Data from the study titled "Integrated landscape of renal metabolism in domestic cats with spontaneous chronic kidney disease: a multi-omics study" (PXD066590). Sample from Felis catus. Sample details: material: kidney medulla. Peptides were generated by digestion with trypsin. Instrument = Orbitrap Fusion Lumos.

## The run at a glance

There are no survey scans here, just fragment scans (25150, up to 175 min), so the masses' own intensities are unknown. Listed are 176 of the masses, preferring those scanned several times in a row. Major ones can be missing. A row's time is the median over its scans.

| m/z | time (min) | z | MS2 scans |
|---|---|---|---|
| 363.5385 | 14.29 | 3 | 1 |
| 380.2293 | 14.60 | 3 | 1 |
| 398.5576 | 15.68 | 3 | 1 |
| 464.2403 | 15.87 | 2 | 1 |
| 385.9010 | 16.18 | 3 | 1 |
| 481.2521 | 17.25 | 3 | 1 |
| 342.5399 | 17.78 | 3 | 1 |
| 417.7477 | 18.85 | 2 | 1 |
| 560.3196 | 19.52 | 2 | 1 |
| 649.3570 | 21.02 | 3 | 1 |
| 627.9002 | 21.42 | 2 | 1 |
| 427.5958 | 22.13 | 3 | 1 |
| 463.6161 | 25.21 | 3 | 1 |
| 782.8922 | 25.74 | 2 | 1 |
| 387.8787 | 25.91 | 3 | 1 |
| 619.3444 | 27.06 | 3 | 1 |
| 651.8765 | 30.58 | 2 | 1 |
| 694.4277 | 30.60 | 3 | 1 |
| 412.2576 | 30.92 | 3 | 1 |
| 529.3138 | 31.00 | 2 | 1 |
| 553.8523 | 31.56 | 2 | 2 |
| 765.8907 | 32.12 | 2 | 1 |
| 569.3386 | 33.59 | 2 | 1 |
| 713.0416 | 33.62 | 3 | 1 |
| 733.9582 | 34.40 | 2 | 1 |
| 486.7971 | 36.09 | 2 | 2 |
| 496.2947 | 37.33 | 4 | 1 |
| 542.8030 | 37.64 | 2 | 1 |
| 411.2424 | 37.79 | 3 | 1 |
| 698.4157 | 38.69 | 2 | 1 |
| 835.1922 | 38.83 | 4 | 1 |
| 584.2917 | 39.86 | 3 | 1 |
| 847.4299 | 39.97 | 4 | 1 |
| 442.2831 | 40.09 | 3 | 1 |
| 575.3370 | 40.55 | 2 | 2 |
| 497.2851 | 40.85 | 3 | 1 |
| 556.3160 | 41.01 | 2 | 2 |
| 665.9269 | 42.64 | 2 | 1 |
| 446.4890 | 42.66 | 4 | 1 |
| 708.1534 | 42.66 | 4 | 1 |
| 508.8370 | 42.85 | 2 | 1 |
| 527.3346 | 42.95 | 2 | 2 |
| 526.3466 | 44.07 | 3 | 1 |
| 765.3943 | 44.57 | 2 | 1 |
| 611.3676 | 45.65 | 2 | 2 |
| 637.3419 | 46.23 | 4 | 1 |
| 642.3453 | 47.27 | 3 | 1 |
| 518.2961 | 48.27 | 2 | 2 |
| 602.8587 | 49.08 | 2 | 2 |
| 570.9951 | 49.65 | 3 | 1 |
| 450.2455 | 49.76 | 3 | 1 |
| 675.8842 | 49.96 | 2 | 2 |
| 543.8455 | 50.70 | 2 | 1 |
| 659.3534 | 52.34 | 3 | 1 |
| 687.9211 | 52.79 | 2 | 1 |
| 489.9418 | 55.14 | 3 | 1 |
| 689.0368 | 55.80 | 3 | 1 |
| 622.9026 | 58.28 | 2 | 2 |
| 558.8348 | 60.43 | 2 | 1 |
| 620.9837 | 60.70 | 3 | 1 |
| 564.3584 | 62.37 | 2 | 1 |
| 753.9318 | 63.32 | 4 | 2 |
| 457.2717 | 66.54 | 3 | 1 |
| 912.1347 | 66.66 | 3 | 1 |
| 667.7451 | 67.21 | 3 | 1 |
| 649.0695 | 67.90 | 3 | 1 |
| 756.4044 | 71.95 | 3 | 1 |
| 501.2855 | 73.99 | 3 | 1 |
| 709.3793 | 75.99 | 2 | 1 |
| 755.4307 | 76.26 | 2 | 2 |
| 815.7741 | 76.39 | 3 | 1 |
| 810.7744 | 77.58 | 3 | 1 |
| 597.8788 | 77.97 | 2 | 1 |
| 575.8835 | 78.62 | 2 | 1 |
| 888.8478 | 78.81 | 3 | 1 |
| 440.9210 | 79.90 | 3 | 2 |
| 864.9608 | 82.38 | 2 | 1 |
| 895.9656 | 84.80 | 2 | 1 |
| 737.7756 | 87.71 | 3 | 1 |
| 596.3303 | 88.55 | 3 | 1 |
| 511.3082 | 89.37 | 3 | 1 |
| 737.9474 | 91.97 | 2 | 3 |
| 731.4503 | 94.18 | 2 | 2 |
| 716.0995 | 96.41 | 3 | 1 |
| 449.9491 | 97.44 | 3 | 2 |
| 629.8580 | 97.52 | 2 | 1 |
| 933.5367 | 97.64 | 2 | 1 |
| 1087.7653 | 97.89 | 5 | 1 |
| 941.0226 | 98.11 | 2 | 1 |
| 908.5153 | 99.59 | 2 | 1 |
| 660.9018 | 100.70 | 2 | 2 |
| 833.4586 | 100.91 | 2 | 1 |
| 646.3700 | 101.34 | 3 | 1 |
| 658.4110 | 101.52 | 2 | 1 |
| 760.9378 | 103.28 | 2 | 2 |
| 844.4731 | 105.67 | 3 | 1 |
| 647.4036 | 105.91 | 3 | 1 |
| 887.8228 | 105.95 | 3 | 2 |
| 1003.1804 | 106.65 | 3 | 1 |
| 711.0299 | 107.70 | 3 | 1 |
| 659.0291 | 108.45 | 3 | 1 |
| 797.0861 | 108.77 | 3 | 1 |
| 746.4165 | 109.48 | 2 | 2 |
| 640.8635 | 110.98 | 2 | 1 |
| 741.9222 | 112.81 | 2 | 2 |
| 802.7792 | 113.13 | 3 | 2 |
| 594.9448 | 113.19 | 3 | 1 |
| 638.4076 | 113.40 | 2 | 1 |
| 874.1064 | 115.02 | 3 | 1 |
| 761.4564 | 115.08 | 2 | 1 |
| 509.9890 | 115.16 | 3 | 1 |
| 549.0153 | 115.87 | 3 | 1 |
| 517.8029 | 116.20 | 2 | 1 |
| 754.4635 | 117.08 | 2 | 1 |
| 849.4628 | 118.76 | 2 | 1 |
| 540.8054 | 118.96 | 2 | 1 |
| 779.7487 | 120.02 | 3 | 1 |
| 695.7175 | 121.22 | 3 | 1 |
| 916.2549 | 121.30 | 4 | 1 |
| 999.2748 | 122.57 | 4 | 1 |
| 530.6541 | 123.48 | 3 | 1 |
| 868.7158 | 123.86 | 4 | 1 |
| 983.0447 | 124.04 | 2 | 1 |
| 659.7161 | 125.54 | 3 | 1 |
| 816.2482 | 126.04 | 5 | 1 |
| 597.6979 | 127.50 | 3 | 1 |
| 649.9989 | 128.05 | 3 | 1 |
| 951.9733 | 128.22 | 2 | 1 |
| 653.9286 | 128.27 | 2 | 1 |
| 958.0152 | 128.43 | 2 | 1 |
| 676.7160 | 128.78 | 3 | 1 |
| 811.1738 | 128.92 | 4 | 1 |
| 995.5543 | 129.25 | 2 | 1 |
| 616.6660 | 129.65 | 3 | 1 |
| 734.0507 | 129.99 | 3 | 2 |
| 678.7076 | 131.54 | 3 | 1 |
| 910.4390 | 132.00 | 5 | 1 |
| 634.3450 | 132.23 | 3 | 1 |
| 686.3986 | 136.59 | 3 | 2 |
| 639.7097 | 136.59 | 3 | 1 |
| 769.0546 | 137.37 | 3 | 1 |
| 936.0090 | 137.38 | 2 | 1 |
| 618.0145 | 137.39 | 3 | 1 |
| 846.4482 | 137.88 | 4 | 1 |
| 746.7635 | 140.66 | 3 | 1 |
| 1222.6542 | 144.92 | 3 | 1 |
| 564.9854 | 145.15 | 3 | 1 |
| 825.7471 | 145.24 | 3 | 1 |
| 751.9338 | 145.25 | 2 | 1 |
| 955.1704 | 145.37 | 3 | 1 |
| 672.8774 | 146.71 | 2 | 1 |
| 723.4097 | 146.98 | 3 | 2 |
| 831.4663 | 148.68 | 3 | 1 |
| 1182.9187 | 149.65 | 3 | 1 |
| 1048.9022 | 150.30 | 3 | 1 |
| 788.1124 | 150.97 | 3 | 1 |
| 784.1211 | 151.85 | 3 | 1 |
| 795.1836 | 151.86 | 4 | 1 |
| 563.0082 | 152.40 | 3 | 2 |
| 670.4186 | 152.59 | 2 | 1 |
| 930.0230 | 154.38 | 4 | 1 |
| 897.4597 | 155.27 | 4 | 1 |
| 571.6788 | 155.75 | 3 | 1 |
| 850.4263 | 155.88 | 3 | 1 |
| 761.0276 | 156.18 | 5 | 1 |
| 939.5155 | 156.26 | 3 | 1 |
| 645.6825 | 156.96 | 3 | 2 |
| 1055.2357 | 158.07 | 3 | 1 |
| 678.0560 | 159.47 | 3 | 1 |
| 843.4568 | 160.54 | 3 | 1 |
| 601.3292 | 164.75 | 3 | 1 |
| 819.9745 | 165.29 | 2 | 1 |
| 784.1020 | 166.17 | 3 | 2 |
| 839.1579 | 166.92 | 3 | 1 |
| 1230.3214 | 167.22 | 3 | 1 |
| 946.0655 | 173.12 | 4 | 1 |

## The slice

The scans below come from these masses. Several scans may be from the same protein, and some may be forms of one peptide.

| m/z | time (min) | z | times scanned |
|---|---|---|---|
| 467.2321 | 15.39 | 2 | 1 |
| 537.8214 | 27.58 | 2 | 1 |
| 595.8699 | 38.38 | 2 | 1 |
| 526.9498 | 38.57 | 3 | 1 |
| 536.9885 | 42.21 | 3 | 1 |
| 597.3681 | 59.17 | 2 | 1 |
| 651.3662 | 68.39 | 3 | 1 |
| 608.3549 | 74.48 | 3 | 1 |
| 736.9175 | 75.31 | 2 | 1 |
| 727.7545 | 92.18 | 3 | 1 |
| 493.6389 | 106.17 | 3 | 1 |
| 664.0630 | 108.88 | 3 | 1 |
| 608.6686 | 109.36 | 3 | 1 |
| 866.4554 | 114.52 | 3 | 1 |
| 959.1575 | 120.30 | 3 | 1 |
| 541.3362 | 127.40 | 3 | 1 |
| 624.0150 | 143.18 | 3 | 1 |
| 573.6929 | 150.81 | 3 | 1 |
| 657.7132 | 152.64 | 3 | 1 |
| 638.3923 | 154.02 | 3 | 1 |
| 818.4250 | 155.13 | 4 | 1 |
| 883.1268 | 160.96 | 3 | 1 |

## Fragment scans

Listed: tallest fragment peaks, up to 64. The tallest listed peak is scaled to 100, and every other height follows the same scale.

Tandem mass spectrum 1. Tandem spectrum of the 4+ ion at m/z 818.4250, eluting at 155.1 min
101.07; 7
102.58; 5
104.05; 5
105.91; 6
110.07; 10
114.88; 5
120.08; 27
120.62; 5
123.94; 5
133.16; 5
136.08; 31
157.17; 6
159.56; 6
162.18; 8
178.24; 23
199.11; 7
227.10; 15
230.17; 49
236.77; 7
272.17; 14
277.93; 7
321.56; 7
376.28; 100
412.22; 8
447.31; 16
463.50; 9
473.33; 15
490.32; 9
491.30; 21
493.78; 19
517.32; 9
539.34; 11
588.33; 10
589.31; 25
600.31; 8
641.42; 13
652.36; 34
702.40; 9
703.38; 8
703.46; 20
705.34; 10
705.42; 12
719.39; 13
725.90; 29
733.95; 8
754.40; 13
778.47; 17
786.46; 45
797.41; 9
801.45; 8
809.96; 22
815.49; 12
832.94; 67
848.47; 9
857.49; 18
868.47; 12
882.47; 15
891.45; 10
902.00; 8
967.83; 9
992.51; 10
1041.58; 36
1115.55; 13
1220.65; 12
Candidate peptides:
1. [+229.1629]-QLGLHPNWQFVDVYGMDPELLSMVPR: 0.99
What each peak is: 101.07 imm Q | 104.05 imm M | 110.07 imm H | 120.08 imm F | 136.08 imm Y | 230.17 tag ion | 272.17 y2 | 588.33 b8²⁺ | 589.31 y5 | 641.42 b4 | 652.36 b9²⁺ | 702.40 y6 | 725.90 b10²⁺ | 778.47 b5 | 815.49 y7 | 832.94 b12²⁺ | 882.47 b13²⁺ | 992.51 b15²⁺ | 1041.58 y9 | 1115.55 b17²⁺

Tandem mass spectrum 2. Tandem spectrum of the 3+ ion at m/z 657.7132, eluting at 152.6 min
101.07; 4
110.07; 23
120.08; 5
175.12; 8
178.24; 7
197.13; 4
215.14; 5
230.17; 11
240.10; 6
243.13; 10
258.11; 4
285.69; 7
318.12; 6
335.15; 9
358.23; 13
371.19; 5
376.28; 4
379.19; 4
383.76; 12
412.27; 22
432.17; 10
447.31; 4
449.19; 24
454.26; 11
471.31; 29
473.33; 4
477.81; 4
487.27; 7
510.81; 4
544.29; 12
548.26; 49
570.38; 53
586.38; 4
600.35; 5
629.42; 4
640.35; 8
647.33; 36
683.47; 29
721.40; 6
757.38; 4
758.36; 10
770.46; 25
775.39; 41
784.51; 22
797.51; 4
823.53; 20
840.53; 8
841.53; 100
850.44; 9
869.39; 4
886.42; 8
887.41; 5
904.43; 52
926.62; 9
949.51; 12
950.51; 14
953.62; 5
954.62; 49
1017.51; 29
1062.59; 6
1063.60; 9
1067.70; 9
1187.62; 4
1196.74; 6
Candidate peptides:
1. [+229.1629]-QIVLTGILEQVVNC[+57.0215]R: 0.99
What each peak is: 101.07 imm Q | 175.12 y1 | 197.13 int(LT-H2O) | 215.14 int(LT) | 230.17 tag ion | 240.10 int(EQ-H2O) | 243.13 int(LE) | 258.11 int(EQ) | 318.12 y2-NH3 | 335.15 y2 | 358.23 b1 | 371.19 int(LEQ) | 432.17 y3-NH3 | 449.19 y3 | 471.31 b2 | 548.26 y4 | 570.38 b3 | 647.33 y5 | 683.47 b4 | 758.36 y6-NH3 | 775.39 y6 | 784.51 b5 | 823.53 b6-H2O | 841.53 b6 | 886.42 y7-H2O | 887.41 y7-NH3 | 904.43 y7 | 926.62 a7 | 954.62 b7 | 1017.51 y8 | 1067.70 b8 | 1187.62 y10 | 1196.74 b9

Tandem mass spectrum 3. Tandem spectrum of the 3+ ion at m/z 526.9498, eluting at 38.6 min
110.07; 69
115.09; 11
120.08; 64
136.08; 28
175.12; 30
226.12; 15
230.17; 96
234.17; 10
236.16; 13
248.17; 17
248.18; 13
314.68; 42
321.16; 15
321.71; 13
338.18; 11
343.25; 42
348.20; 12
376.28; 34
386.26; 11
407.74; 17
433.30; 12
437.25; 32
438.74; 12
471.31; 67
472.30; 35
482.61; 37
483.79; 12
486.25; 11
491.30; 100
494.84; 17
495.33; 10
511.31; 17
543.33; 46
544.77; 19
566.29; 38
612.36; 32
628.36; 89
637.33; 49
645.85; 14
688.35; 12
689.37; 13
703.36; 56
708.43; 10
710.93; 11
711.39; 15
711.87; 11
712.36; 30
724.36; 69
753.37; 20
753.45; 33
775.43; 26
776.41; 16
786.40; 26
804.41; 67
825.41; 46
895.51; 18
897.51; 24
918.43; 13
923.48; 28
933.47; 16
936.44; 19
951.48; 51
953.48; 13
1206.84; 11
Candidate peptides:
1. [+229.1629]-LEAC[+57.0215]TFHK[+229.1629]D: 0.99
What each peak is: 110.07 imm H | 120.08 imm F | 230.17 tag ion | 314.68 y3²⁺ | 343.25 b1 | 438.74 y5²⁺ | 472.30 b2 | 491.30 y2 | 495.33 int(HK[+229.1629]) | 543.33 b3 | 544.77 b7²⁺ | 628.36 y3 | 703.36 b4 | 775.43 y4 | 776.41 a5 | 786.40 b5-H2O | 804.41 b5 | 923.48 a6 | 933.47 b6-H2O | 951.48 b6

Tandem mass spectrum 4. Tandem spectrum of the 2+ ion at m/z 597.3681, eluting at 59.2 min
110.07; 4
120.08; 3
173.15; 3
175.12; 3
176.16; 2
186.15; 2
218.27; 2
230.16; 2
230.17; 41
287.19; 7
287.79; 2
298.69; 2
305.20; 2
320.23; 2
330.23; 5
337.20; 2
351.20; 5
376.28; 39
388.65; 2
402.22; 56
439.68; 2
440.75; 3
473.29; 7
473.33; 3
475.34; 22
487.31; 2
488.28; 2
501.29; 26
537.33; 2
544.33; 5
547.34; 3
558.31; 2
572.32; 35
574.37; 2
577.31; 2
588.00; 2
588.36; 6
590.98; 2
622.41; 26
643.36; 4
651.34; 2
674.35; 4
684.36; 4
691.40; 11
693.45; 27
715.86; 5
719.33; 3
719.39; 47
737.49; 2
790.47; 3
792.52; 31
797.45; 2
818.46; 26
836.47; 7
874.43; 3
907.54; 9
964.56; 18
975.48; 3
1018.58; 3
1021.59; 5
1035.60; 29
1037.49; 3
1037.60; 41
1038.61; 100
Candidate peptides:
1. [+229.1629]-GDVAFVK[+229.1629]: 0.99
What each peak is: 120.08 imm F | 230.17 tag ion | 287.19 b1 | 376.28 y1 | 402.22 b2 | 473.29 a3 | 475.34 y2 | 501.29 b3 | 544.33 a4 | 572.32 b4 | 588.36 precursor-H2O²⁺ | 622.41 y3 | 691.40 a5 | 693.45 y4 | 719.39 b5 | 790.47 a6 | 792.52 y5 | 818.46 b6 | 907.54 y6

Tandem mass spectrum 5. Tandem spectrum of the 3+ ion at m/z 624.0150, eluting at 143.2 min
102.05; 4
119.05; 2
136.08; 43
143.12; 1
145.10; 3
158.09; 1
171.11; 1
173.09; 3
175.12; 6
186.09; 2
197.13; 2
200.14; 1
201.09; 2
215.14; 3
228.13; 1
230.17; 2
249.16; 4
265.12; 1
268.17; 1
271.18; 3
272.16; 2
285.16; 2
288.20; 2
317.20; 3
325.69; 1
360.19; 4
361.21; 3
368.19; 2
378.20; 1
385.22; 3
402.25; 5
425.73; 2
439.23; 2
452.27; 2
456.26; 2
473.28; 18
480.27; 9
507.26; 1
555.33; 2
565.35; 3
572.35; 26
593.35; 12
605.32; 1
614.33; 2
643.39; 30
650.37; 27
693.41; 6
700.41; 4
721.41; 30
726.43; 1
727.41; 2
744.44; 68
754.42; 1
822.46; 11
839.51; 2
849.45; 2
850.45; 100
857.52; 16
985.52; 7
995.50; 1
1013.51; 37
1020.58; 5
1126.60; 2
Candidate peptides:
1. [+229.1629]-SYLGAEYITAVANLR: 0.99
What each peak is: 102.05 imm E | 136.08 imm Y | 143.12 int(LG-CO) | 145.10 int(TA-CO) | 158.09 y1-NH3 | 171.11 int(LG) | 173.09 int(TA) | 175.12 y1 | 186.09 int(AN) | 197.13 int(IT-H2O) | 200.14 int(NL-CO) | 201.09 int(AE) | 215.14 int(IT) | 228.13 int(NL) | 230.17 tag ion | 271.18 y2-NH3 | 272.16 int(TAV) | 285.16 int(VAN) | 288.20 y2 | 317.20 b1 | 360.19 int(YIT-H2O) | 378.20 int(YIT) | 385.22 y3-NH3 | 402.25 y3 | 452.27 a2 | 456.26 y4-NH3 | 473.28 y4 | 480.27 b2 | 555.33 y5-NH3 | 565.35 a3 | 572.35 y5 | 593.35 b3 | 643.39 y6 | 650.37 b4 | 693.41 a5 | 721.41 b5 | 726.43 y7-H2O | 727.41 y7-NH3 | 744.44 y7 | 822.46 a6 | 839.51 y8-H2O | 850.45 b6 | 857.52 y8 | 985.52 a7 | 995.50 b7-H2O | 1013.51 b7 | 1020.58 y9 | 1126.60 b8

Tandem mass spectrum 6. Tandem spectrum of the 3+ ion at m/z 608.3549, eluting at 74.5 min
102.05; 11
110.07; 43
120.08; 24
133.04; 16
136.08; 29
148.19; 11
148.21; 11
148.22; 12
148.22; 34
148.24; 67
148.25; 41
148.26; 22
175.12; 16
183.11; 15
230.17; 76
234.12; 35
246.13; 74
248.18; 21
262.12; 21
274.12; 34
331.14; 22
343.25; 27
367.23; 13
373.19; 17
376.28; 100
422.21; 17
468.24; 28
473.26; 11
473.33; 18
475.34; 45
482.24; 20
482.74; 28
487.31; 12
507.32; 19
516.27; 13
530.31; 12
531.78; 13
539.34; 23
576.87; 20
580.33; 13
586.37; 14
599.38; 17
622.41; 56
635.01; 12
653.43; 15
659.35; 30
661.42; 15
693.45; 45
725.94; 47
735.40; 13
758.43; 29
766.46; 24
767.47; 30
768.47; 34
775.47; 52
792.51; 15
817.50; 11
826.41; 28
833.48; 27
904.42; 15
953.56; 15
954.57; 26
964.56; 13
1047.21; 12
Relative to scan 4, this peptide measures about 629.32 Da heavier. The peaks in common include scan 4's y1, y2, y3, y4 and y5.
Candidate peptides:
1. C[+57.0215]LVEK[+229.1629]GDVAFVK[+229.1629]: 0.99
What each peak is: 102.05 imm E | 120.08 imm F | 133.04 a1 | 230.17 tag ion | 246.13 a2 | 274.12 b2 | 373.19 b3 | 376.28 y1 | 475.34 y2 | 516.27 b7²⁺ | 530.31 int(K[+229.1629]GD) | 586.37 int(VEK[+229.1629]) | 622.41 y3 | 659.35 int(EK[+229.1629]GD) | 661.42 y8²⁺ | 693.45 y4 | 725.94 y9²⁺ | 766.46 y10-H2O²⁺ | 775.47 y10²⁺ | 792.51 y5 | 964.56 y7

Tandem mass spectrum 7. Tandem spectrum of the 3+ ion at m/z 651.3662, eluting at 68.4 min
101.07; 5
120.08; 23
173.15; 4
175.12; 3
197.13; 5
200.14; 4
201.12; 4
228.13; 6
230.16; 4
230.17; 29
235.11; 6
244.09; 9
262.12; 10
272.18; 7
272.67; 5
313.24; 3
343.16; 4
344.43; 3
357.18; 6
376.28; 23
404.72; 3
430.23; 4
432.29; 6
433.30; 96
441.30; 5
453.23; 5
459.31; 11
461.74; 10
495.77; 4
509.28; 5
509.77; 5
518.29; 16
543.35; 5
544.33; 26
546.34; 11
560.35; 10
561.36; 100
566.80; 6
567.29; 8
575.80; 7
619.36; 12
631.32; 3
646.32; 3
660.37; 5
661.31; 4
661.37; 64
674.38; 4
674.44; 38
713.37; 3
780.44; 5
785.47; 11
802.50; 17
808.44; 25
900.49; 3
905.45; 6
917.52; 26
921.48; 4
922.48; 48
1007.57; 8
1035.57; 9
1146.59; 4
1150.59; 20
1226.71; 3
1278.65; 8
Candidate peptides:
1. K[+229.1629]TSDFNLDQLQGK[+229.1629]: 0.85
2. [+229.1629]-KTSDFNLDQLQGK[+229.1629]: 0.15
Too few site-determining ions to place the modification firmly.
What each peak is, taking the likeliest candidate: 101.07 imm Q | 120.08 imm F | 200.14 int(NL-CO) | 228.13 int(NL) | 230.16 b2²⁺ | 230.17 tag ion | 244.09 int(DQ) | 262.12 int(FN) | 272.67 y3-NH3²⁺ | 343.16 int(NLD) | 357.18 int(LDQ) | 376.28 y1 | 404.72 b5²⁺ | 433.30 y2 | 441.30 b2-H2O | 453.23 b6-NH3²⁺ | 459.31 b2 | 461.74 b6²⁺ | 509.28 b7-H2O²⁺ | 509.77 b7-NH3²⁺ | 518.29 b7²⁺ | 543.35 y3-H2O | 544.33 y3-NH3 | 546.34 b3 | 561.36 y3 | 566.80 b8-H2O²⁺ | 567.29 b8-NH3²⁺ | 575.80 b8²⁺ | 631.32 b9-NH3²⁺ | 661.37 b4 | 674.44 y4 | 780.44 a5 | 785.47 y5-NH3 | 802.50 y5 | 808.44 b5 | 905.45 b6-NH3 | 917.52 y6 | 922.48 b6 | 1007.57 a7 | 1035.57 b7 | 1150.59 b8 | 1278.65 b9

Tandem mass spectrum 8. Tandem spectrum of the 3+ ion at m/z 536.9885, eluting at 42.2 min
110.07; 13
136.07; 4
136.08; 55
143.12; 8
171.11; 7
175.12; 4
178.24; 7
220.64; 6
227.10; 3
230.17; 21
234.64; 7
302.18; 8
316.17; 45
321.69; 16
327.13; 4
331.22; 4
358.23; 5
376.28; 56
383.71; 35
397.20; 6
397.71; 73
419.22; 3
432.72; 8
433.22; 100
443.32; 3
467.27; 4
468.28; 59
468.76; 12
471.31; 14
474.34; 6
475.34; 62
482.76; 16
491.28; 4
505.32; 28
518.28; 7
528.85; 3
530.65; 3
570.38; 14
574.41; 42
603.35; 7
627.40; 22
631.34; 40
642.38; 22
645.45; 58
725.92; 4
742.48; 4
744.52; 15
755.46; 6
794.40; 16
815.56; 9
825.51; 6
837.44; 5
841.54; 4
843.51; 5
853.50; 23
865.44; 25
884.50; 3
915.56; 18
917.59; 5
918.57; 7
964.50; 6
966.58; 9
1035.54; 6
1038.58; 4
Candidate peptides:
1. [+229.1629]-THYYAVAVVK[+229.1629]: 0.99
What each peak is: 110.07 imm H | 136.08 imm Y | 143.12 int(AV-CO) | 171.11 int(AV) | 230.17 tag ion | 234.64 b2²⁺ | 316.17 b3²⁺ | 327.13 int(YY) | 331.22 b1 | 376.28 y1 | 397.71 b4²⁺ | 433.22 b5²⁺ | 468.28 b2 | 475.34 y2 | 482.76 b6²⁺ | 518.28 b7²⁺ | 574.41 y3 | 603.35 a3 | 631.34 b3 | 645.45 y4 | 744.52 y5 | 794.40 b4 | 815.56 y6 | 837.44 a5 | 865.44 b5 | 964.50 b6 | 1035.54 b7

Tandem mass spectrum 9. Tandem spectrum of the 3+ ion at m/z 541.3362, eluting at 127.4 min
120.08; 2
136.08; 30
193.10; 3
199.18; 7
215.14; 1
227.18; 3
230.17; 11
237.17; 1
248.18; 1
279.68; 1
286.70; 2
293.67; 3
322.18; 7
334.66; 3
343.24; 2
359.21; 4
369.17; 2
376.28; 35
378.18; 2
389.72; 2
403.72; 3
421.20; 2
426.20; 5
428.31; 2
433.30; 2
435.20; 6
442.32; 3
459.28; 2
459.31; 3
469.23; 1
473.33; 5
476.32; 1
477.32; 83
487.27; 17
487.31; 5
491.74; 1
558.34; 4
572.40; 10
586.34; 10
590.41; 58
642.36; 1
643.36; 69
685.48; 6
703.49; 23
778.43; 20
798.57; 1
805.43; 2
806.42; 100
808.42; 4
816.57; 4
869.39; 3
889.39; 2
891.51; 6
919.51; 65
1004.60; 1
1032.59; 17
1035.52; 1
Candidate peptides:
1. [+229.1629]-EQVGYLLLTK[+229.1629]: 0.99
What each peak is: 136.08 imm Y | 199.18 int(LL-CO) | 215.14 int(LT) | 227.18 int(LL) | 230.17 tag ion | 286.70 y3-H2O²⁺ | 343.24 y4-H2O²⁺ | 359.21 b1 | 376.28 y1 | 459.28 a2 | 459.31 y2-H2O | 477.32 y2 | 487.27 b2 | 558.34 a3 | 572.40 y3-H2O | 586.34 b3 | 590.41 y3 | 643.36 b4 | 685.48 y4-H2O | 703.49 y4 | 778.43 a5 | 798.57 y5-H2O | 806.42 b5 | 816.57 y5 | 891.51 a6 | 919.51 b6 | 1004.60 a7 | 1032.59 b7

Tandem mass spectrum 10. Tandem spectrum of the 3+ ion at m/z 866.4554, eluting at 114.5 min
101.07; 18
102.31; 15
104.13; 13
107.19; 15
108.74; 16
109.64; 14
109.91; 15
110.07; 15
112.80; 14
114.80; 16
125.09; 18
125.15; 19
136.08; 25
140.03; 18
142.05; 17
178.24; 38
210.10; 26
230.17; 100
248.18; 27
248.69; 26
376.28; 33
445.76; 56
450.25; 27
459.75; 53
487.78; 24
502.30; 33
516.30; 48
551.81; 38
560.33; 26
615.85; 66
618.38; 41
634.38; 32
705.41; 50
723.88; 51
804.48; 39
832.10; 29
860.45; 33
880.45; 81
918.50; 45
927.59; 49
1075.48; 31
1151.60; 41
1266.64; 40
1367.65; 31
Candidate peptides:
1. [+229.1629]-RFEQQLAQTDGTLSTLEFQR: 0.90
What each peak is: 101.07 imm Q | 230.17 tag ion | 450.25 y3 | 459.75 b5²⁺ | 516.30 b6²⁺ | 551.81 b7²⁺ | 615.85 b8²⁺ | 634.38 a3 | 723.88 b10²⁺ | 860.45 precursor-H2O³⁺ | 880.45 y7 | 918.50 b5 | 1151.60 y10 | 1266.64 y11

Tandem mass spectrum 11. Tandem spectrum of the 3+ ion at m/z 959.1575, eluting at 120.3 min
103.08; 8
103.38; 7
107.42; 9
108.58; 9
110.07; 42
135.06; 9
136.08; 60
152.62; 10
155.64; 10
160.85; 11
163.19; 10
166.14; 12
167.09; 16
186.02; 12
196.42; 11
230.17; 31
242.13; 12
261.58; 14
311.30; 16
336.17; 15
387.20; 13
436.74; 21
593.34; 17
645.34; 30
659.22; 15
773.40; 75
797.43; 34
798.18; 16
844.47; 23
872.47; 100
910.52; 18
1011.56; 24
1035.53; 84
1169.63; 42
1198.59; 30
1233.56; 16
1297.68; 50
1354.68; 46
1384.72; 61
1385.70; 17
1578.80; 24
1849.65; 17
Candidate peptides:
1. [+229.1629]-TGQEQVYYVGHSQGTTIGFIAFSR: 0.99
What each peak is: 110.07 imm H | 136.08 imm Y | 230.17 tag ion | 593.34 y5 | 645.34 b4 | 773.40 b5 | 797.43 y7 | 844.47 a6 | 872.47 b6 | 910.52 y8 | 1011.56 y9 | 1035.53 b7 | 1169.63 y11 | 1198.59 b8 | 1354.68 b10 | 1384.72 y13

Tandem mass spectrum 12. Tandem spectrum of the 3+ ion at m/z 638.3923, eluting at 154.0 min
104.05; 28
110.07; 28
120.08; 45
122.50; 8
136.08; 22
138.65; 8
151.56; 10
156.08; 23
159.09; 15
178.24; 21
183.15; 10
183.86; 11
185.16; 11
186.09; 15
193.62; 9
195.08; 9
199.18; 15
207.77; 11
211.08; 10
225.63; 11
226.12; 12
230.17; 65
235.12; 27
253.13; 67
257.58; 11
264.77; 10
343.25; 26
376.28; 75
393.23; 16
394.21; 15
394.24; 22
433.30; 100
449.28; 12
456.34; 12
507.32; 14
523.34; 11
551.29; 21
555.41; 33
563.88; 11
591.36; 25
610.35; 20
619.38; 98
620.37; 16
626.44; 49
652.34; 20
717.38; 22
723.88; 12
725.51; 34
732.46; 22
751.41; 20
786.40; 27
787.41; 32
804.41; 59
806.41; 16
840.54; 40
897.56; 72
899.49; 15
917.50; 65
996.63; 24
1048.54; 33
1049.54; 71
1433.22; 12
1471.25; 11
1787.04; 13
Candidate peptides:
1. [+229.1629]-LLVAVDGVNALWGK[+229.1629]: 0.99
What each peak is: 159.09 imm W | 230.17 tag ion | 343.25 b1 | 376.28 y1 | 433.30 y2 | 456.34 b2 | 555.41 b3 | 619.38 y3 | 626.44 b4 | 725.51 b5 | 732.46 y4 | 840.54 b6 | 897.56 b7 | 996.63 b8

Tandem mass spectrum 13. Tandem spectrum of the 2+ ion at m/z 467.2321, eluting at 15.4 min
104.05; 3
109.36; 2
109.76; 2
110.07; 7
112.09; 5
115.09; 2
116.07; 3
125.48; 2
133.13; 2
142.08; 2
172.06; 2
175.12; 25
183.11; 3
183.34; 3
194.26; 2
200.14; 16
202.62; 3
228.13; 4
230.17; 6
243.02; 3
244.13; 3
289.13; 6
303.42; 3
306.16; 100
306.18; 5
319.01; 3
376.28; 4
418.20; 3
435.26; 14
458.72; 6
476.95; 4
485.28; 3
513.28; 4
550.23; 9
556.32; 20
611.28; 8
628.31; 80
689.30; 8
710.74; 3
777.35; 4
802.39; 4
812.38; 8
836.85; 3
Candidate peptides:
1. NLREDMR: 0.98
What each peak is: 104.05 imm M | 112.09 imm R-NH3 | 175.12 y1 | 200.14 a2 | 228.13 b2 | 289.13 y2-NH3 | 306.16 y2 | 458.72 precursor-NH3²⁺ | 485.28 a4 | 513.28 b4 | 550.23 y4 | 611.28 b5-NH3 | 628.31 b5 | 689.30 y5-NH3 | 802.39 y6-NH3

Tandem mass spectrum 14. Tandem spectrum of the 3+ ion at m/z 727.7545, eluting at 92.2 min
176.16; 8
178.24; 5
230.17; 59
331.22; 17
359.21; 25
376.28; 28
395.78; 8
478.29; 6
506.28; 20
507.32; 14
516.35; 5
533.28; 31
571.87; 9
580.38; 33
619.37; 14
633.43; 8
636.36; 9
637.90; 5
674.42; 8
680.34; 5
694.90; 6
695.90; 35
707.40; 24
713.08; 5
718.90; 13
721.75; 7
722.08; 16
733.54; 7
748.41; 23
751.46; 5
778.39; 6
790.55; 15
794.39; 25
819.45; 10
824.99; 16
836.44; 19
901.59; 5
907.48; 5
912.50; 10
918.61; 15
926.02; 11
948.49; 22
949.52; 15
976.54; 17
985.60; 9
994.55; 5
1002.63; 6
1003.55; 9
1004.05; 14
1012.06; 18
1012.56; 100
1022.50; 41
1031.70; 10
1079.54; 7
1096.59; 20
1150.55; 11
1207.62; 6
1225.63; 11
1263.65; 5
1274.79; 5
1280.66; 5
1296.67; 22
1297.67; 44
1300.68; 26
Candidate peptides:
1. [+229.1629]-TSDFNLDQLQGK[+229.1629]K[+229.1629]: 0.99
What each peak is: 230.17 tag ion | 331.22 b1 | 376.28 y1 | 395.78 y3²⁺ | 516.35 y5²⁺ | 533.28 b3 | 571.87 y6-NH3²⁺ | 580.38 y6²⁺ | 637.90 y7²⁺ | 680.34 b4 | 721.75 precursor-H2O³⁺ | 722.08 precursor-NH3³⁺ | 733.54 y2 | 751.46 y9²⁺ | 790.55 y3 | 794.39 b5 | 824.99 y10²⁺ | 901.59 y4-NH3 | 907.48 b6 | 918.61 y4 | 926.02 y12²⁺ | 1022.50 b7 | 1031.70 y5 | 1150.55 b8 | 1263.65 b9 | 1274.79 y7

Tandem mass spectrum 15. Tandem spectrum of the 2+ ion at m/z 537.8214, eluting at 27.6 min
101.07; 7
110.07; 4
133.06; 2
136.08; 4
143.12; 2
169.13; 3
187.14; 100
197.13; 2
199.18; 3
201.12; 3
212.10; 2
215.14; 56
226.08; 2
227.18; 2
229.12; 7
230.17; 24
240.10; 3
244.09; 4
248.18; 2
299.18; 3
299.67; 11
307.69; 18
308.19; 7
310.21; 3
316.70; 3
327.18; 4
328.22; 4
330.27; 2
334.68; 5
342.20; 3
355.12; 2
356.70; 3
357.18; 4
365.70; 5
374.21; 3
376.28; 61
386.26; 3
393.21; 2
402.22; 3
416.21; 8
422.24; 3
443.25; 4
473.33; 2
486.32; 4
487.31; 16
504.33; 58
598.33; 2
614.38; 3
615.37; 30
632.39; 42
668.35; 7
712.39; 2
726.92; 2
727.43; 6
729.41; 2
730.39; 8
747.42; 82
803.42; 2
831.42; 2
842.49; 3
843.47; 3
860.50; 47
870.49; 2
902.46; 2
Candidate peptides:
1. TLLDQQK[+229.1629]: 0.99
What each peak is: 101.07 imm Q | 187.14 a2 | 197.13 b2-H2O | 199.18 int(LL-CO) | 201.12 int(LD-CO) | 215.14 b2 | 227.18 int(LL) | 229.12 int(LD) | 230.17 tag ion | 244.09 int(DQ) | 310.21 b3-H2O | 328.22 b3 | 342.20 int(LLD) | 357.18 int(LDQ) | 365.70 y4-NH3²⁺ | 374.21 y4²⁺ | 376.28 y1 | 422.24 y5-NH3²⁺ | 443.25 b4 | 486.32 y2-H2O | 504.33 y2 | 614.38 y3-H2O | 615.37 y3-NH3 | 632.39 y3 | 729.41 y4-H2O | 730.39 y4-NH3 | 747.42 y4 | 842.49 y5-H2O | 843.47 y5-NH3 | 860.50 y5

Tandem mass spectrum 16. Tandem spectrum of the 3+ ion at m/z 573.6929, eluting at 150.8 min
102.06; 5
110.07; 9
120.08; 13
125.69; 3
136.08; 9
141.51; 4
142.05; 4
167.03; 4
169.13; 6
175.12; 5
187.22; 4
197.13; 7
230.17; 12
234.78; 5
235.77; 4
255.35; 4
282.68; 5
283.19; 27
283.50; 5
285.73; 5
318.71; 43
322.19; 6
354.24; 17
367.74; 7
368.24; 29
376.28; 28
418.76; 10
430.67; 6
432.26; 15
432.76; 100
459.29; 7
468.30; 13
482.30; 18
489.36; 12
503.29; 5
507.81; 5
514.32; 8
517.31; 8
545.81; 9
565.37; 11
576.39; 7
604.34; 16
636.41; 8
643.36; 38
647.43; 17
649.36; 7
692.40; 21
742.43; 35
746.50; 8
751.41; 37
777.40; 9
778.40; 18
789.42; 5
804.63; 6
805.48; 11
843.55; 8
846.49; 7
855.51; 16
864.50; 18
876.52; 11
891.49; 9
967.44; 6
Candidate peptides:
1. [+229.1629]-MFLALAPVASIK[+229.1629]: 0.99
What each peak is: 120.08 imm F | 230.17 tag ion | 376.28 y1 | 489.36 y2 | 576.39 y3 | 647.43 y4 | 692.40 b4 | 746.50 y5 | 805.48 b5 | 843.55 y6 | 876.52 b6

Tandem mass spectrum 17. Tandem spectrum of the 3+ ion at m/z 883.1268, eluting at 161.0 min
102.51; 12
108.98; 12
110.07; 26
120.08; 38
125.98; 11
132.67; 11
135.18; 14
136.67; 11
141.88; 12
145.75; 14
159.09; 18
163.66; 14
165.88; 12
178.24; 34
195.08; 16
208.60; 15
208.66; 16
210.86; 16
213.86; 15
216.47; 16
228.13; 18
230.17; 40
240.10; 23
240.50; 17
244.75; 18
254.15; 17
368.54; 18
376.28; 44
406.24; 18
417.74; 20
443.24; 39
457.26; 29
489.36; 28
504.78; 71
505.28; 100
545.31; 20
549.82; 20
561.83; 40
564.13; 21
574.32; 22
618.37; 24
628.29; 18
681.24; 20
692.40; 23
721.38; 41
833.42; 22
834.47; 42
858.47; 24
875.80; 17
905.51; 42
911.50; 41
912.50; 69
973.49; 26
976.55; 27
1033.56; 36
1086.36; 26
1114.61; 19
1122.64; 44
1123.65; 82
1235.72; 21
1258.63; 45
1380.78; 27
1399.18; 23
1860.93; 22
Candidate peptides:
1. [+229.1629]-WASFLAAGVEQGDLDEALQELR: 0.90
What each peak is: 120.08 imm F | 159.09 imm W | 228.13 int(AGV) | 230.17 tag ion | 545.31 y4 | 574.32 b3 | 721.38 b4 | 834.47 b5 | 858.47 y7 | 905.51 b6 | 973.49 y8 | 976.55 b7 | 1033.56 b8 | 1114.61 b9-H2O | 1258.63 y11

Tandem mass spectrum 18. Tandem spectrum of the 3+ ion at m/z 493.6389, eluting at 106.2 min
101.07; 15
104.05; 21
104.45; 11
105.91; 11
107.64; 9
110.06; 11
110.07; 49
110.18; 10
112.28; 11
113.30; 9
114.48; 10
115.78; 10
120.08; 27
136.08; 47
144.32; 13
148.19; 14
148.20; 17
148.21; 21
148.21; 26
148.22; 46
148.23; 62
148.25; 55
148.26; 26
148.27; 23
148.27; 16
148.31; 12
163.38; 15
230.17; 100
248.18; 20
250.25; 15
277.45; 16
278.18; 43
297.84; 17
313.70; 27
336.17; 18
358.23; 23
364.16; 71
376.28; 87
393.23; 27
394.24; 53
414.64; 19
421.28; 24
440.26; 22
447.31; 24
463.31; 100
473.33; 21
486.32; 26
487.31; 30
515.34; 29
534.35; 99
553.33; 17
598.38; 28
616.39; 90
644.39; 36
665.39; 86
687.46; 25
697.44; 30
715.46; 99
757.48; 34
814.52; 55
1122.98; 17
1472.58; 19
Candidate peptides:
1. [+229.1629]-TALTVVMASK[+229.1629]: 0.99
What each peak is: 104.05 imm M | 230.17 tag ion | 376.28 y1 | 463.31 y2 | 515.34 b3 | 534.35 y3 | 598.38 b4-H2O | 616.39 b4 | 665.39 y4 | 687.46 a5 | 697.44 b5-H2O | 715.46 b5 | 814.52 b6

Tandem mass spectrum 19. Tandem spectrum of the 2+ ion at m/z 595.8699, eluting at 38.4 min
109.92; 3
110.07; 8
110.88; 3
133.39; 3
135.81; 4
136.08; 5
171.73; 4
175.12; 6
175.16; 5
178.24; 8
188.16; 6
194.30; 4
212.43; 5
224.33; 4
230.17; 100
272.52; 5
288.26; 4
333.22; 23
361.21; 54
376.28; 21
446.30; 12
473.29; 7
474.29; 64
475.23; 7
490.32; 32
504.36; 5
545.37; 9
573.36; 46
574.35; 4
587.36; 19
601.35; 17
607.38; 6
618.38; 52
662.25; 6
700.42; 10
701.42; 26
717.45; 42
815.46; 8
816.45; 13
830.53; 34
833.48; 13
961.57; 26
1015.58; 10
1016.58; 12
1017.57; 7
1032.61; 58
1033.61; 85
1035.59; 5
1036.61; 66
Candidate peptides: unidentified

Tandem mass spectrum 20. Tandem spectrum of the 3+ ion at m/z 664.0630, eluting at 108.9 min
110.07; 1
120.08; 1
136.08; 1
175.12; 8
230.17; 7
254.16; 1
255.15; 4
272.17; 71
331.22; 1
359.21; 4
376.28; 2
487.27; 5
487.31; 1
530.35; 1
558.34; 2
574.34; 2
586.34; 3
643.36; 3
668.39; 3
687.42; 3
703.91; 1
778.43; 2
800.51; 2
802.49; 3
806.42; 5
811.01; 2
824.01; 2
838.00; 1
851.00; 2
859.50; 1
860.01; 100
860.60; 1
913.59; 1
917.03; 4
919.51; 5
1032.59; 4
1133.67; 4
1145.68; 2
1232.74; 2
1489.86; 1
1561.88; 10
Against scan 9, this peptide measures about 368.18 Da heavier. Recurring here: scan 9's b1, b2, b3, b4, b5, b6 and b7.
Candidate peptides:
1. [+229.1629]-EQVGYLLLTK[+229.1629]DPR: 0.99
What each peak is: 136.08 imm Y | 175.12 y1 | 230.17 tag ion | 254.16 y2-H2O | 255.15 y2-NH3 | 272.17 y2 | 331.22 a1 | 359.21 b1 | 487.27 b2 | 558.34 a3 | 574.34 int(TK[+229.1629]D) | 586.34 b3 | 643.36 b4 | 687.42 int(LTK[+229.1629]D) | 778.43 a5 | 802.49 b10²⁺ | 806.42 b5 | 851.00 b11-H2O²⁺ | 860.01 b11²⁺ | 919.51 b6 | 1032.59 b7 | 1145.68 b8

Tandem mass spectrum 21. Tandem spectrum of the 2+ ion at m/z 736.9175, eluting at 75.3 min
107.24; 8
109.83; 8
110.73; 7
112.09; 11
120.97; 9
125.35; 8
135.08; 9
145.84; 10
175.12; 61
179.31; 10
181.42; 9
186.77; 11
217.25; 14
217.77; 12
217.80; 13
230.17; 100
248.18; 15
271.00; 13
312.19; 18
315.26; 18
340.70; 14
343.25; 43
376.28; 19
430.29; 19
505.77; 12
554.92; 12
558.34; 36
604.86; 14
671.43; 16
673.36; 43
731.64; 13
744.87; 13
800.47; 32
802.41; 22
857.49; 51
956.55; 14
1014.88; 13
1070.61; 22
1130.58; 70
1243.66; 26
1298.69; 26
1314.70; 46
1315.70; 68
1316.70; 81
Candidate peptides:
1. [+229.1629]-LSQLEGVNVER: 0.99
What each peak is: 112.09 imm R-NH3 | 175.12 y1 | 230.17 tag ion | 315.26 a1 | 343.25 b1 | 430.29 b2 | 558.34 b3 | 671.43 b4 | 673.36 y6 | 800.47 b5 | 802.41 y7 | 857.49 b6 | 956.55 b7 | 1070.61 b8 | 1130.58 y10

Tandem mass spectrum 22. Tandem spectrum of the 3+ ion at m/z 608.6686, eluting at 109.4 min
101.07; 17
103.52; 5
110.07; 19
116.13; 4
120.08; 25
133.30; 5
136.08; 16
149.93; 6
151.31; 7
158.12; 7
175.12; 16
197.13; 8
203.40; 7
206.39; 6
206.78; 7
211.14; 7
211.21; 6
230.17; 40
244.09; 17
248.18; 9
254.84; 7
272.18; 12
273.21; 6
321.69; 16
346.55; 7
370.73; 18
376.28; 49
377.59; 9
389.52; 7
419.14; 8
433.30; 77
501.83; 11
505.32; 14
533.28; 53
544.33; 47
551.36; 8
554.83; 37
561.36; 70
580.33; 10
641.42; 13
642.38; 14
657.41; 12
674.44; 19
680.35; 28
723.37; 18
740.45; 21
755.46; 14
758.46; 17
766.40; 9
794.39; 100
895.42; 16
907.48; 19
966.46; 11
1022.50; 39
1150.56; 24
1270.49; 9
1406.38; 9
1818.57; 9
Against scan 7, the neutral mass is about 128.09 Da lighter. Recurring here: that scan's y1, y2, y3 and y4. Shifted by that mass: scan 7's b4 to 533.28 (b3 here), b5 to 680.35 (b4 here), b6 to 794.39 (b5 here), b7 to 907.48 (b6 here), b8 to 1022.50 (b7 here).
Candidate peptides:
1. [+229.1629]-TSDFNLDQLQGK[+229.1629]: 0.99
What each peak is: 101.07 imm Q | 120.08 imm F | 230.17 tag ion | 244.09 int(DQ) | 376.28 y1 | 433.30 y2 | 533.28 b3 | 544.33 y3-NH3 | 561.36 y3 | 657.41 y4-NH3 | 674.44 y4 | 680.35 b4 | 766.40 a5 | 794.39 b5 | 907.48 b6 | 1022.50 b7 | 1150.56 b8

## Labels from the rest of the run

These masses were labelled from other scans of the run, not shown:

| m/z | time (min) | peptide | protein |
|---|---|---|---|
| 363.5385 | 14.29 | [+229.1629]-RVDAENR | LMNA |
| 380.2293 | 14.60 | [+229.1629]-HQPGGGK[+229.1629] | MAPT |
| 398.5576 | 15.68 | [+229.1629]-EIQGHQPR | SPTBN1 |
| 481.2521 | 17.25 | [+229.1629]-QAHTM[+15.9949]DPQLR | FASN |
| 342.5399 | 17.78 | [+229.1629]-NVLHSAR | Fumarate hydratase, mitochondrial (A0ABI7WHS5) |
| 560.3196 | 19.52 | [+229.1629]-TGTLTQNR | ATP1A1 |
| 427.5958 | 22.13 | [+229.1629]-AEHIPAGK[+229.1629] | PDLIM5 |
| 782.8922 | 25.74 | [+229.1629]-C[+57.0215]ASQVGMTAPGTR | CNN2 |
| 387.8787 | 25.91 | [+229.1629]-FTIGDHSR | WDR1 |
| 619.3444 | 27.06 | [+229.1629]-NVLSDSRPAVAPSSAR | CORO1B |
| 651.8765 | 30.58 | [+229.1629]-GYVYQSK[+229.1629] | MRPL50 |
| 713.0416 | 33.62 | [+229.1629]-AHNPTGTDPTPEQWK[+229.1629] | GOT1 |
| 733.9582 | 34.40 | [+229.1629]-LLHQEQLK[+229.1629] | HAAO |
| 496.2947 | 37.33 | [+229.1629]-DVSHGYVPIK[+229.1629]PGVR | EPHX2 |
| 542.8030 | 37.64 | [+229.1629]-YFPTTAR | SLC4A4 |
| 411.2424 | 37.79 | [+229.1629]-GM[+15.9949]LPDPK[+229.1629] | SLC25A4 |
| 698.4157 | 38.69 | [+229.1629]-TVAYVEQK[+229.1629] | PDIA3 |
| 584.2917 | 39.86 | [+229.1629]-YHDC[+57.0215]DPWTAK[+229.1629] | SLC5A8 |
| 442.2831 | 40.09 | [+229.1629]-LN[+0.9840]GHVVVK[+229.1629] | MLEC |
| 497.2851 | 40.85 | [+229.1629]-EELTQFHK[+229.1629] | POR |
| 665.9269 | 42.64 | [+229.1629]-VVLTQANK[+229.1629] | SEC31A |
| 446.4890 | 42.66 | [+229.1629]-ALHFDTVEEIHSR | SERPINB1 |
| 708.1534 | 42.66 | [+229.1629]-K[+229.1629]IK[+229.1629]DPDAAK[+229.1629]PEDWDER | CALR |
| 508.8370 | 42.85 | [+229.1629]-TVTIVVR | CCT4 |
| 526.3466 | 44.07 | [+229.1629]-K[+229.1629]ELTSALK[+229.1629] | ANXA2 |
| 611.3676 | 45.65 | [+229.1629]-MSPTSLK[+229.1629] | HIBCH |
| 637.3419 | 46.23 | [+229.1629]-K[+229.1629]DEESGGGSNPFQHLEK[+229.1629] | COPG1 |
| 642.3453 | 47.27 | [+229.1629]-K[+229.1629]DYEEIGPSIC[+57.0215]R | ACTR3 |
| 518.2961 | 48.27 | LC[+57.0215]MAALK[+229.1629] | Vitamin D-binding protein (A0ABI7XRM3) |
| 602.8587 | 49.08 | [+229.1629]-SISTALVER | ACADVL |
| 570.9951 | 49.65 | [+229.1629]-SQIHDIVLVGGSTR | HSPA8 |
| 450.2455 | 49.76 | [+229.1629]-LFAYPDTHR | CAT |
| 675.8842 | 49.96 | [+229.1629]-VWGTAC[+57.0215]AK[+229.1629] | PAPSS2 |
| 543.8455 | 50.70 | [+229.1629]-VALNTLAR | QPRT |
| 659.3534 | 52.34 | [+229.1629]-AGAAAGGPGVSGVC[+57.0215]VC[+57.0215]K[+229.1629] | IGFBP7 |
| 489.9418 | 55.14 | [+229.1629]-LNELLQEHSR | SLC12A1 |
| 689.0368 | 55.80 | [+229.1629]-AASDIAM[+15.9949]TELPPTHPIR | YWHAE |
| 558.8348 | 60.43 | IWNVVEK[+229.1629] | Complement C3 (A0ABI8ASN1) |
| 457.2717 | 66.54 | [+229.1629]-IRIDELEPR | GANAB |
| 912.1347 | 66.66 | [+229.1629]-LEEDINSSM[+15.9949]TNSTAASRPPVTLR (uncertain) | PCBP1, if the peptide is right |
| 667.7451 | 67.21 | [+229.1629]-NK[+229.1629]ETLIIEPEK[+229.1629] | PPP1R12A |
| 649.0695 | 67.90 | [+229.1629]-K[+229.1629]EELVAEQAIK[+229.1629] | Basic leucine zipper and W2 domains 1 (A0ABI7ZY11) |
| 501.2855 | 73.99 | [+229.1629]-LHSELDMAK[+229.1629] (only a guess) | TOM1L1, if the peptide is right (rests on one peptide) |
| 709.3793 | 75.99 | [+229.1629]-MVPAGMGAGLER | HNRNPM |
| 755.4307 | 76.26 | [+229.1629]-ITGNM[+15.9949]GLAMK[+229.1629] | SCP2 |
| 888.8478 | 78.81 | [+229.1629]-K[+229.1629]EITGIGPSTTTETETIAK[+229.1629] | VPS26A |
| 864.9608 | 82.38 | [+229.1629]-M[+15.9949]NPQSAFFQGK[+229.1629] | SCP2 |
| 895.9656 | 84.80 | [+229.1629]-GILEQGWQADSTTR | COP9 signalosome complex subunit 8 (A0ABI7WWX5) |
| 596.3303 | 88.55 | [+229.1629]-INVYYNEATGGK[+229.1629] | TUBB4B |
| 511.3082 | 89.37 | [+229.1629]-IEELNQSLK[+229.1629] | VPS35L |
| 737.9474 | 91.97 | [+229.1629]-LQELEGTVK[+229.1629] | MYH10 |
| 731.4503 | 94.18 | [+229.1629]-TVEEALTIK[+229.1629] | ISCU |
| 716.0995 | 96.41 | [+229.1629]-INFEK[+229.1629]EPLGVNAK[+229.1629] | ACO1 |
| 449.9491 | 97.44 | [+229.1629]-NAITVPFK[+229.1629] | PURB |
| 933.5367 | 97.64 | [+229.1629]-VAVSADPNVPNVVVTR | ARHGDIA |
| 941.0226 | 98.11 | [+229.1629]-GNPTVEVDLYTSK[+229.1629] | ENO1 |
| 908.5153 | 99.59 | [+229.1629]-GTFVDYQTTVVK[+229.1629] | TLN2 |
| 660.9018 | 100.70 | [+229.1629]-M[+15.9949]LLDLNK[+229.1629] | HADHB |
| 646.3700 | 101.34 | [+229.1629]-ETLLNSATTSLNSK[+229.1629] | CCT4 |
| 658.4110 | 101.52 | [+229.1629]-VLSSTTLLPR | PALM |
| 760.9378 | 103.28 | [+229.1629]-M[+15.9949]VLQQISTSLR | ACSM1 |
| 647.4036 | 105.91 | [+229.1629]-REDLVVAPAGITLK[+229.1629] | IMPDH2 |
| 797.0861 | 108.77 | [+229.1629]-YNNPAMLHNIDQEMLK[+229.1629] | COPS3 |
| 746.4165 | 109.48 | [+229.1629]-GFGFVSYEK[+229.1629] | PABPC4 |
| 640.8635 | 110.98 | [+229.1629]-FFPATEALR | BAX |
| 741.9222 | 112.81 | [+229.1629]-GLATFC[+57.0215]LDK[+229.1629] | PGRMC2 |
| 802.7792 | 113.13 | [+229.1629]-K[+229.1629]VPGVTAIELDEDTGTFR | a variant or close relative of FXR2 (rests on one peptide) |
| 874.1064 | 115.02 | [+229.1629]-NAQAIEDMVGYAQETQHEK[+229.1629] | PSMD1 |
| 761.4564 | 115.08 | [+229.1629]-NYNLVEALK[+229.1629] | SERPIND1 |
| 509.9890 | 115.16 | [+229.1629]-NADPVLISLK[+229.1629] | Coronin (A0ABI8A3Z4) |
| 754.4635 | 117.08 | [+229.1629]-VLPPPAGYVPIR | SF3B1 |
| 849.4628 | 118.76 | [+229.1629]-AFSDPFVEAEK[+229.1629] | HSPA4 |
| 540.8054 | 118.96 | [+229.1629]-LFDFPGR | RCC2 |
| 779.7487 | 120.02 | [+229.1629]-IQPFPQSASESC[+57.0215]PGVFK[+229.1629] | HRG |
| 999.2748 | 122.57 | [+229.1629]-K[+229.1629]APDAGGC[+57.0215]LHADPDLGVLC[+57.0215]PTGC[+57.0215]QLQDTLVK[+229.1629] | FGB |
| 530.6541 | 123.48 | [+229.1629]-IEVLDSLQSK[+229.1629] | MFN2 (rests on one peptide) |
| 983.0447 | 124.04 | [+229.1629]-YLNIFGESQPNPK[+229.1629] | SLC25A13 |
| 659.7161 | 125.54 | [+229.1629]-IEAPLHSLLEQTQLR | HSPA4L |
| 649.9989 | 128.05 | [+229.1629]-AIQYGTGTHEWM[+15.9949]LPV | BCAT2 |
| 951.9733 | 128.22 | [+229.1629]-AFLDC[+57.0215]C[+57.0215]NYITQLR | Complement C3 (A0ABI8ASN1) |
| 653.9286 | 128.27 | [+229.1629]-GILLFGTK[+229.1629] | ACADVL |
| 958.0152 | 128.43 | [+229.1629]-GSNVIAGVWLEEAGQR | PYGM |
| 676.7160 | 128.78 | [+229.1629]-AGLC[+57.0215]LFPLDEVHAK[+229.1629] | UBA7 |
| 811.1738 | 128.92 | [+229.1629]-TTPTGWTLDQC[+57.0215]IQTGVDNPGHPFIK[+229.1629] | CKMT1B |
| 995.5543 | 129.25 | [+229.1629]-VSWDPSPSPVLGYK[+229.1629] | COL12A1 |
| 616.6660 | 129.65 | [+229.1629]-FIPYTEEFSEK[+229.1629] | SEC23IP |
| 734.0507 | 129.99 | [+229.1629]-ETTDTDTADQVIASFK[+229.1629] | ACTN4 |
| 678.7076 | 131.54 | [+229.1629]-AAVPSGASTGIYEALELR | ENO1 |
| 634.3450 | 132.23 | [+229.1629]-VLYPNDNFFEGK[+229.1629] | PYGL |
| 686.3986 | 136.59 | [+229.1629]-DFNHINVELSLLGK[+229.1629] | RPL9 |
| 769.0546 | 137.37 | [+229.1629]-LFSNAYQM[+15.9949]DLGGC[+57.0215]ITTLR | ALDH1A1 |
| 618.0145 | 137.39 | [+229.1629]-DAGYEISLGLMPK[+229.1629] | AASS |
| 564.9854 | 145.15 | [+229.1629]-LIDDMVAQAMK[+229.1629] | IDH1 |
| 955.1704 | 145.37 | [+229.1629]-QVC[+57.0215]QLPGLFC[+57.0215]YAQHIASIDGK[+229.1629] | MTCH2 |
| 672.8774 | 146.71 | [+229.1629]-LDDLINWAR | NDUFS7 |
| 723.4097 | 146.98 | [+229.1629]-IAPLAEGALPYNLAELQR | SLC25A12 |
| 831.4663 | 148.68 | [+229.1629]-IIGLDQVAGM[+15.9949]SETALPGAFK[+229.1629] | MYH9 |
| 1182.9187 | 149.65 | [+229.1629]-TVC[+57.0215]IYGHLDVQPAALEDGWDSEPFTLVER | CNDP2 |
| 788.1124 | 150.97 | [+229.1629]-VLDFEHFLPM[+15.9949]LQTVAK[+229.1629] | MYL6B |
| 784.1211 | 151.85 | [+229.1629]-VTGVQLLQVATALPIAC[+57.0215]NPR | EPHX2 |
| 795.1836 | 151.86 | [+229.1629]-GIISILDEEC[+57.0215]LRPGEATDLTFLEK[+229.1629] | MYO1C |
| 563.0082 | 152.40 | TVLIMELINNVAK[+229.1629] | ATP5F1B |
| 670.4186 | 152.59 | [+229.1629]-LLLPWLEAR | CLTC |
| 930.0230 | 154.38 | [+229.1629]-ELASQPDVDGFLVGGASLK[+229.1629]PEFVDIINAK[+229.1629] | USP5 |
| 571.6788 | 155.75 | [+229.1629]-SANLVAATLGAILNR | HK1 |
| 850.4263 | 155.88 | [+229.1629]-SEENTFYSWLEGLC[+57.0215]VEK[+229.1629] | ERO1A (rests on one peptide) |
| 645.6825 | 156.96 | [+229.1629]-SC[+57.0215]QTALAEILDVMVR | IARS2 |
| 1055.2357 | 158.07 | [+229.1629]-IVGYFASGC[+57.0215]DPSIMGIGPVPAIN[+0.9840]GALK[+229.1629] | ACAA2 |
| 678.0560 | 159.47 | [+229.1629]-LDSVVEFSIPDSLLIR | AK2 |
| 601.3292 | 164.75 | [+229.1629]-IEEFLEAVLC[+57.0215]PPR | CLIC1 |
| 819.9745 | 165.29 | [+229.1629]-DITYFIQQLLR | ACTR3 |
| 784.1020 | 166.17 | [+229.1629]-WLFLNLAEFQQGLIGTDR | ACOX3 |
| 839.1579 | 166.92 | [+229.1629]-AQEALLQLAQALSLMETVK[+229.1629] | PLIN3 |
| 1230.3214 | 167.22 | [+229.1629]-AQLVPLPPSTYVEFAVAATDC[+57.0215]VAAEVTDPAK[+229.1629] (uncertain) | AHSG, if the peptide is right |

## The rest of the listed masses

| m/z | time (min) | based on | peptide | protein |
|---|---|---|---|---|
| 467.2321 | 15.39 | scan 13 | NLREDMR | Serotransferrin (A0ABI7XZV6) |
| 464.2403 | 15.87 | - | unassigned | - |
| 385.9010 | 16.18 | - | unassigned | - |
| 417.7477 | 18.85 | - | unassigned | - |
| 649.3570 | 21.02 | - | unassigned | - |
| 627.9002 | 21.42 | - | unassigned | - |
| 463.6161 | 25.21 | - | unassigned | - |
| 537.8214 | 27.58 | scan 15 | TLLDQQK[+229.1629] | Serotransferrin (A0ABI7XZV6) |
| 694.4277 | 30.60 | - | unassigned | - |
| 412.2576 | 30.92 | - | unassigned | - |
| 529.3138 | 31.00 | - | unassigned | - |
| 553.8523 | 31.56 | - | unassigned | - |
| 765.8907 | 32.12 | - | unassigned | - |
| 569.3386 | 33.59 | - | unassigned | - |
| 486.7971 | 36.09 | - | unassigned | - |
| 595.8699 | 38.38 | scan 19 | unassigned | - |
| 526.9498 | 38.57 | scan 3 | [+229.1629]-LEAC[+57.0215]TFHK[+229.1629]D | Serotransferrin (A0ABI7XZV6) |
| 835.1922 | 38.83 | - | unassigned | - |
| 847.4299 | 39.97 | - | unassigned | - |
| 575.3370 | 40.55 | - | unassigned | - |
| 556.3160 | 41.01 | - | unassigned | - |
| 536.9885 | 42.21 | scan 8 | [+229.1629]-THYYAVAVVK[+229.1629] | Serotransferrin (A0ABI7XZV6) |
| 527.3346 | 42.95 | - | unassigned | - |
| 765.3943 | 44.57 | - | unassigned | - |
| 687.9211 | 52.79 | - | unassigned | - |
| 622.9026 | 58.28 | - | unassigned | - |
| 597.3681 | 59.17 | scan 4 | [+229.1629]-GDVAFVK[+229.1629] | Serotransferrin (A0ABI7XZV6) |
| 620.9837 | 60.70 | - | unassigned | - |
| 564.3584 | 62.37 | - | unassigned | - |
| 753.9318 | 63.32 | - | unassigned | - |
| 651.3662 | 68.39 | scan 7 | K[+229.1629]TSDFNLDQLQGK[+229.1629] (site uncertain) | Serotransferrin (A0ABI7XZV6) |
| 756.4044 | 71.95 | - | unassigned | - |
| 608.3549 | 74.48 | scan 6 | C[+57.0215]LVEK[+229.1629]GDVAFVK[+229.1629] | Serotransferrin (A0ABI7XZV6) |
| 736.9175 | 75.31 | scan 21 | [+229.1629]-LSQLEGVNVER | VPS35 |
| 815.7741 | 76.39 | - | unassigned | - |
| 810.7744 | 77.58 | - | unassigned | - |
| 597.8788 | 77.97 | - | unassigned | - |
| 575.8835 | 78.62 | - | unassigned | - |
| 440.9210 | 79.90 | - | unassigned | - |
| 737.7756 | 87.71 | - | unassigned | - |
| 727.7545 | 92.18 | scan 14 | [+229.1629]-TSDFNLDQLQGK[+229.1629]K[+229.1629] | Serotransferrin (A0ABI7XZV6) |
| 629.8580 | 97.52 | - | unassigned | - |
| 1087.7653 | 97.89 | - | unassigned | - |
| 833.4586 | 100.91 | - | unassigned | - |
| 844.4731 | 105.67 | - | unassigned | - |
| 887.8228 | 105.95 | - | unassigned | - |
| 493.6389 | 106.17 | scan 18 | [+229.1629]-TALTVVMASK[+229.1629] | GART |
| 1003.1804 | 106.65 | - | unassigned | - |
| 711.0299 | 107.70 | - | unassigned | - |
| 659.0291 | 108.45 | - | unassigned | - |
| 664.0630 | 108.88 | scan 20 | [+229.1629]-EQVGYLLLTK[+229.1629]DPR | ORM1 |
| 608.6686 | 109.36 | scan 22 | [+229.1629]-TSDFNLDQLQGK[+229.1629] | Serotransferrin (A0ABI7XZV6) |
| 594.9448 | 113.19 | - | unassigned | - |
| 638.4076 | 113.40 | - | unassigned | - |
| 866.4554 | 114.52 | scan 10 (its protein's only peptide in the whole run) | [+229.1629]-RFEQQLAQTDGTLSTLEFQR | Charged multivesicular body protein 4A (A0ABI8A576) (rests on one peptide) |
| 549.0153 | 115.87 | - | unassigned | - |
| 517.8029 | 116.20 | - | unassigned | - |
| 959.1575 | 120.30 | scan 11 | [+229.1629]-TGQEQVYYVGHSQGTTIGFIAFSR | LIPA |
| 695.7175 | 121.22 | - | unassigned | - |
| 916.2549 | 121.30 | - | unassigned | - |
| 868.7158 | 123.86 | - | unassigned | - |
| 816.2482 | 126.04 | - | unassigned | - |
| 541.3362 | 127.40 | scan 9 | [+229.1629]-EQVGYLLLTK[+229.1629] | ORM1 |
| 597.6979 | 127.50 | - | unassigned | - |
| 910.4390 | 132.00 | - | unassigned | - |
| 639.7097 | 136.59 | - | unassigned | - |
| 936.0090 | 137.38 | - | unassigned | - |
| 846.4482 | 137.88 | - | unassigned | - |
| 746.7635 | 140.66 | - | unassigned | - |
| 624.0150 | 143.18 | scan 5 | [+229.1629]-SYLGAEYITAVANLR | Serotransferrin (A0ABI7XZV6) |
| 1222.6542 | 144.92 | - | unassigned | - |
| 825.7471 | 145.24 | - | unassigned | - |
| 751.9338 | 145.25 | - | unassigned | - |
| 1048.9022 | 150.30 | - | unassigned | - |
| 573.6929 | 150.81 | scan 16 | [+229.1629]-MFLALAPVASIK[+229.1629] | LIPA |
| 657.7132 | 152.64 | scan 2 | [+229.1629]-QIVLTGILEQVVNC[+57.0215]R | VPS35 |
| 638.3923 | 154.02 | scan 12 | [+229.1629]-LLVAVDGVNALWGK[+229.1629] | DAP3 |
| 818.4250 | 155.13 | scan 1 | [+229.1629]-QLGLHPNWQFVDVYGMDPELLSMVPR | UCHL3 |
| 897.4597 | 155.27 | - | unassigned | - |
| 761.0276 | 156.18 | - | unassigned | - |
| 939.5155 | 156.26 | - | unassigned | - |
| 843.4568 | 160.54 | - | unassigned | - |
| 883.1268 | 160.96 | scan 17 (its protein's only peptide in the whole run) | [+229.1629]-WASFLAAGVEQGDLDEALQELR | MSTO1 (rests on one peptide) |
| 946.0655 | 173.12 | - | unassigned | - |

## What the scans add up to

- Scans 2 and 21: 2 peptides of Vacuolar protein sorting-associated protein 35 (VPS35, A0ABI7W6R7). These scans cover residues 242-252 and 255-269 of its 811 residues.
- Scans 3, 4, 5, 6, 7, 8, 13, 14, 15 and 22: 10 peptides of Serotransferrin (TF, A0ABI7XZV6). These scans cover residues 112-135, 349-355, 552-563, 629-635, 678-692 and 700-708 of its 708 residues.
- Scans 9 and 20: 2 peptides of Alpha-1-acid glycoprotein (ORM1, A0ABI7WZE4). These scans cover residues 114-126 of its 201 residues.
- Scans 11 and 16: 2 peptides of Lipase A, lysosomal acid type (LIPA, A0ABI7WC50). These scans cover residues 289-312 and 322-333 of its 517 residues.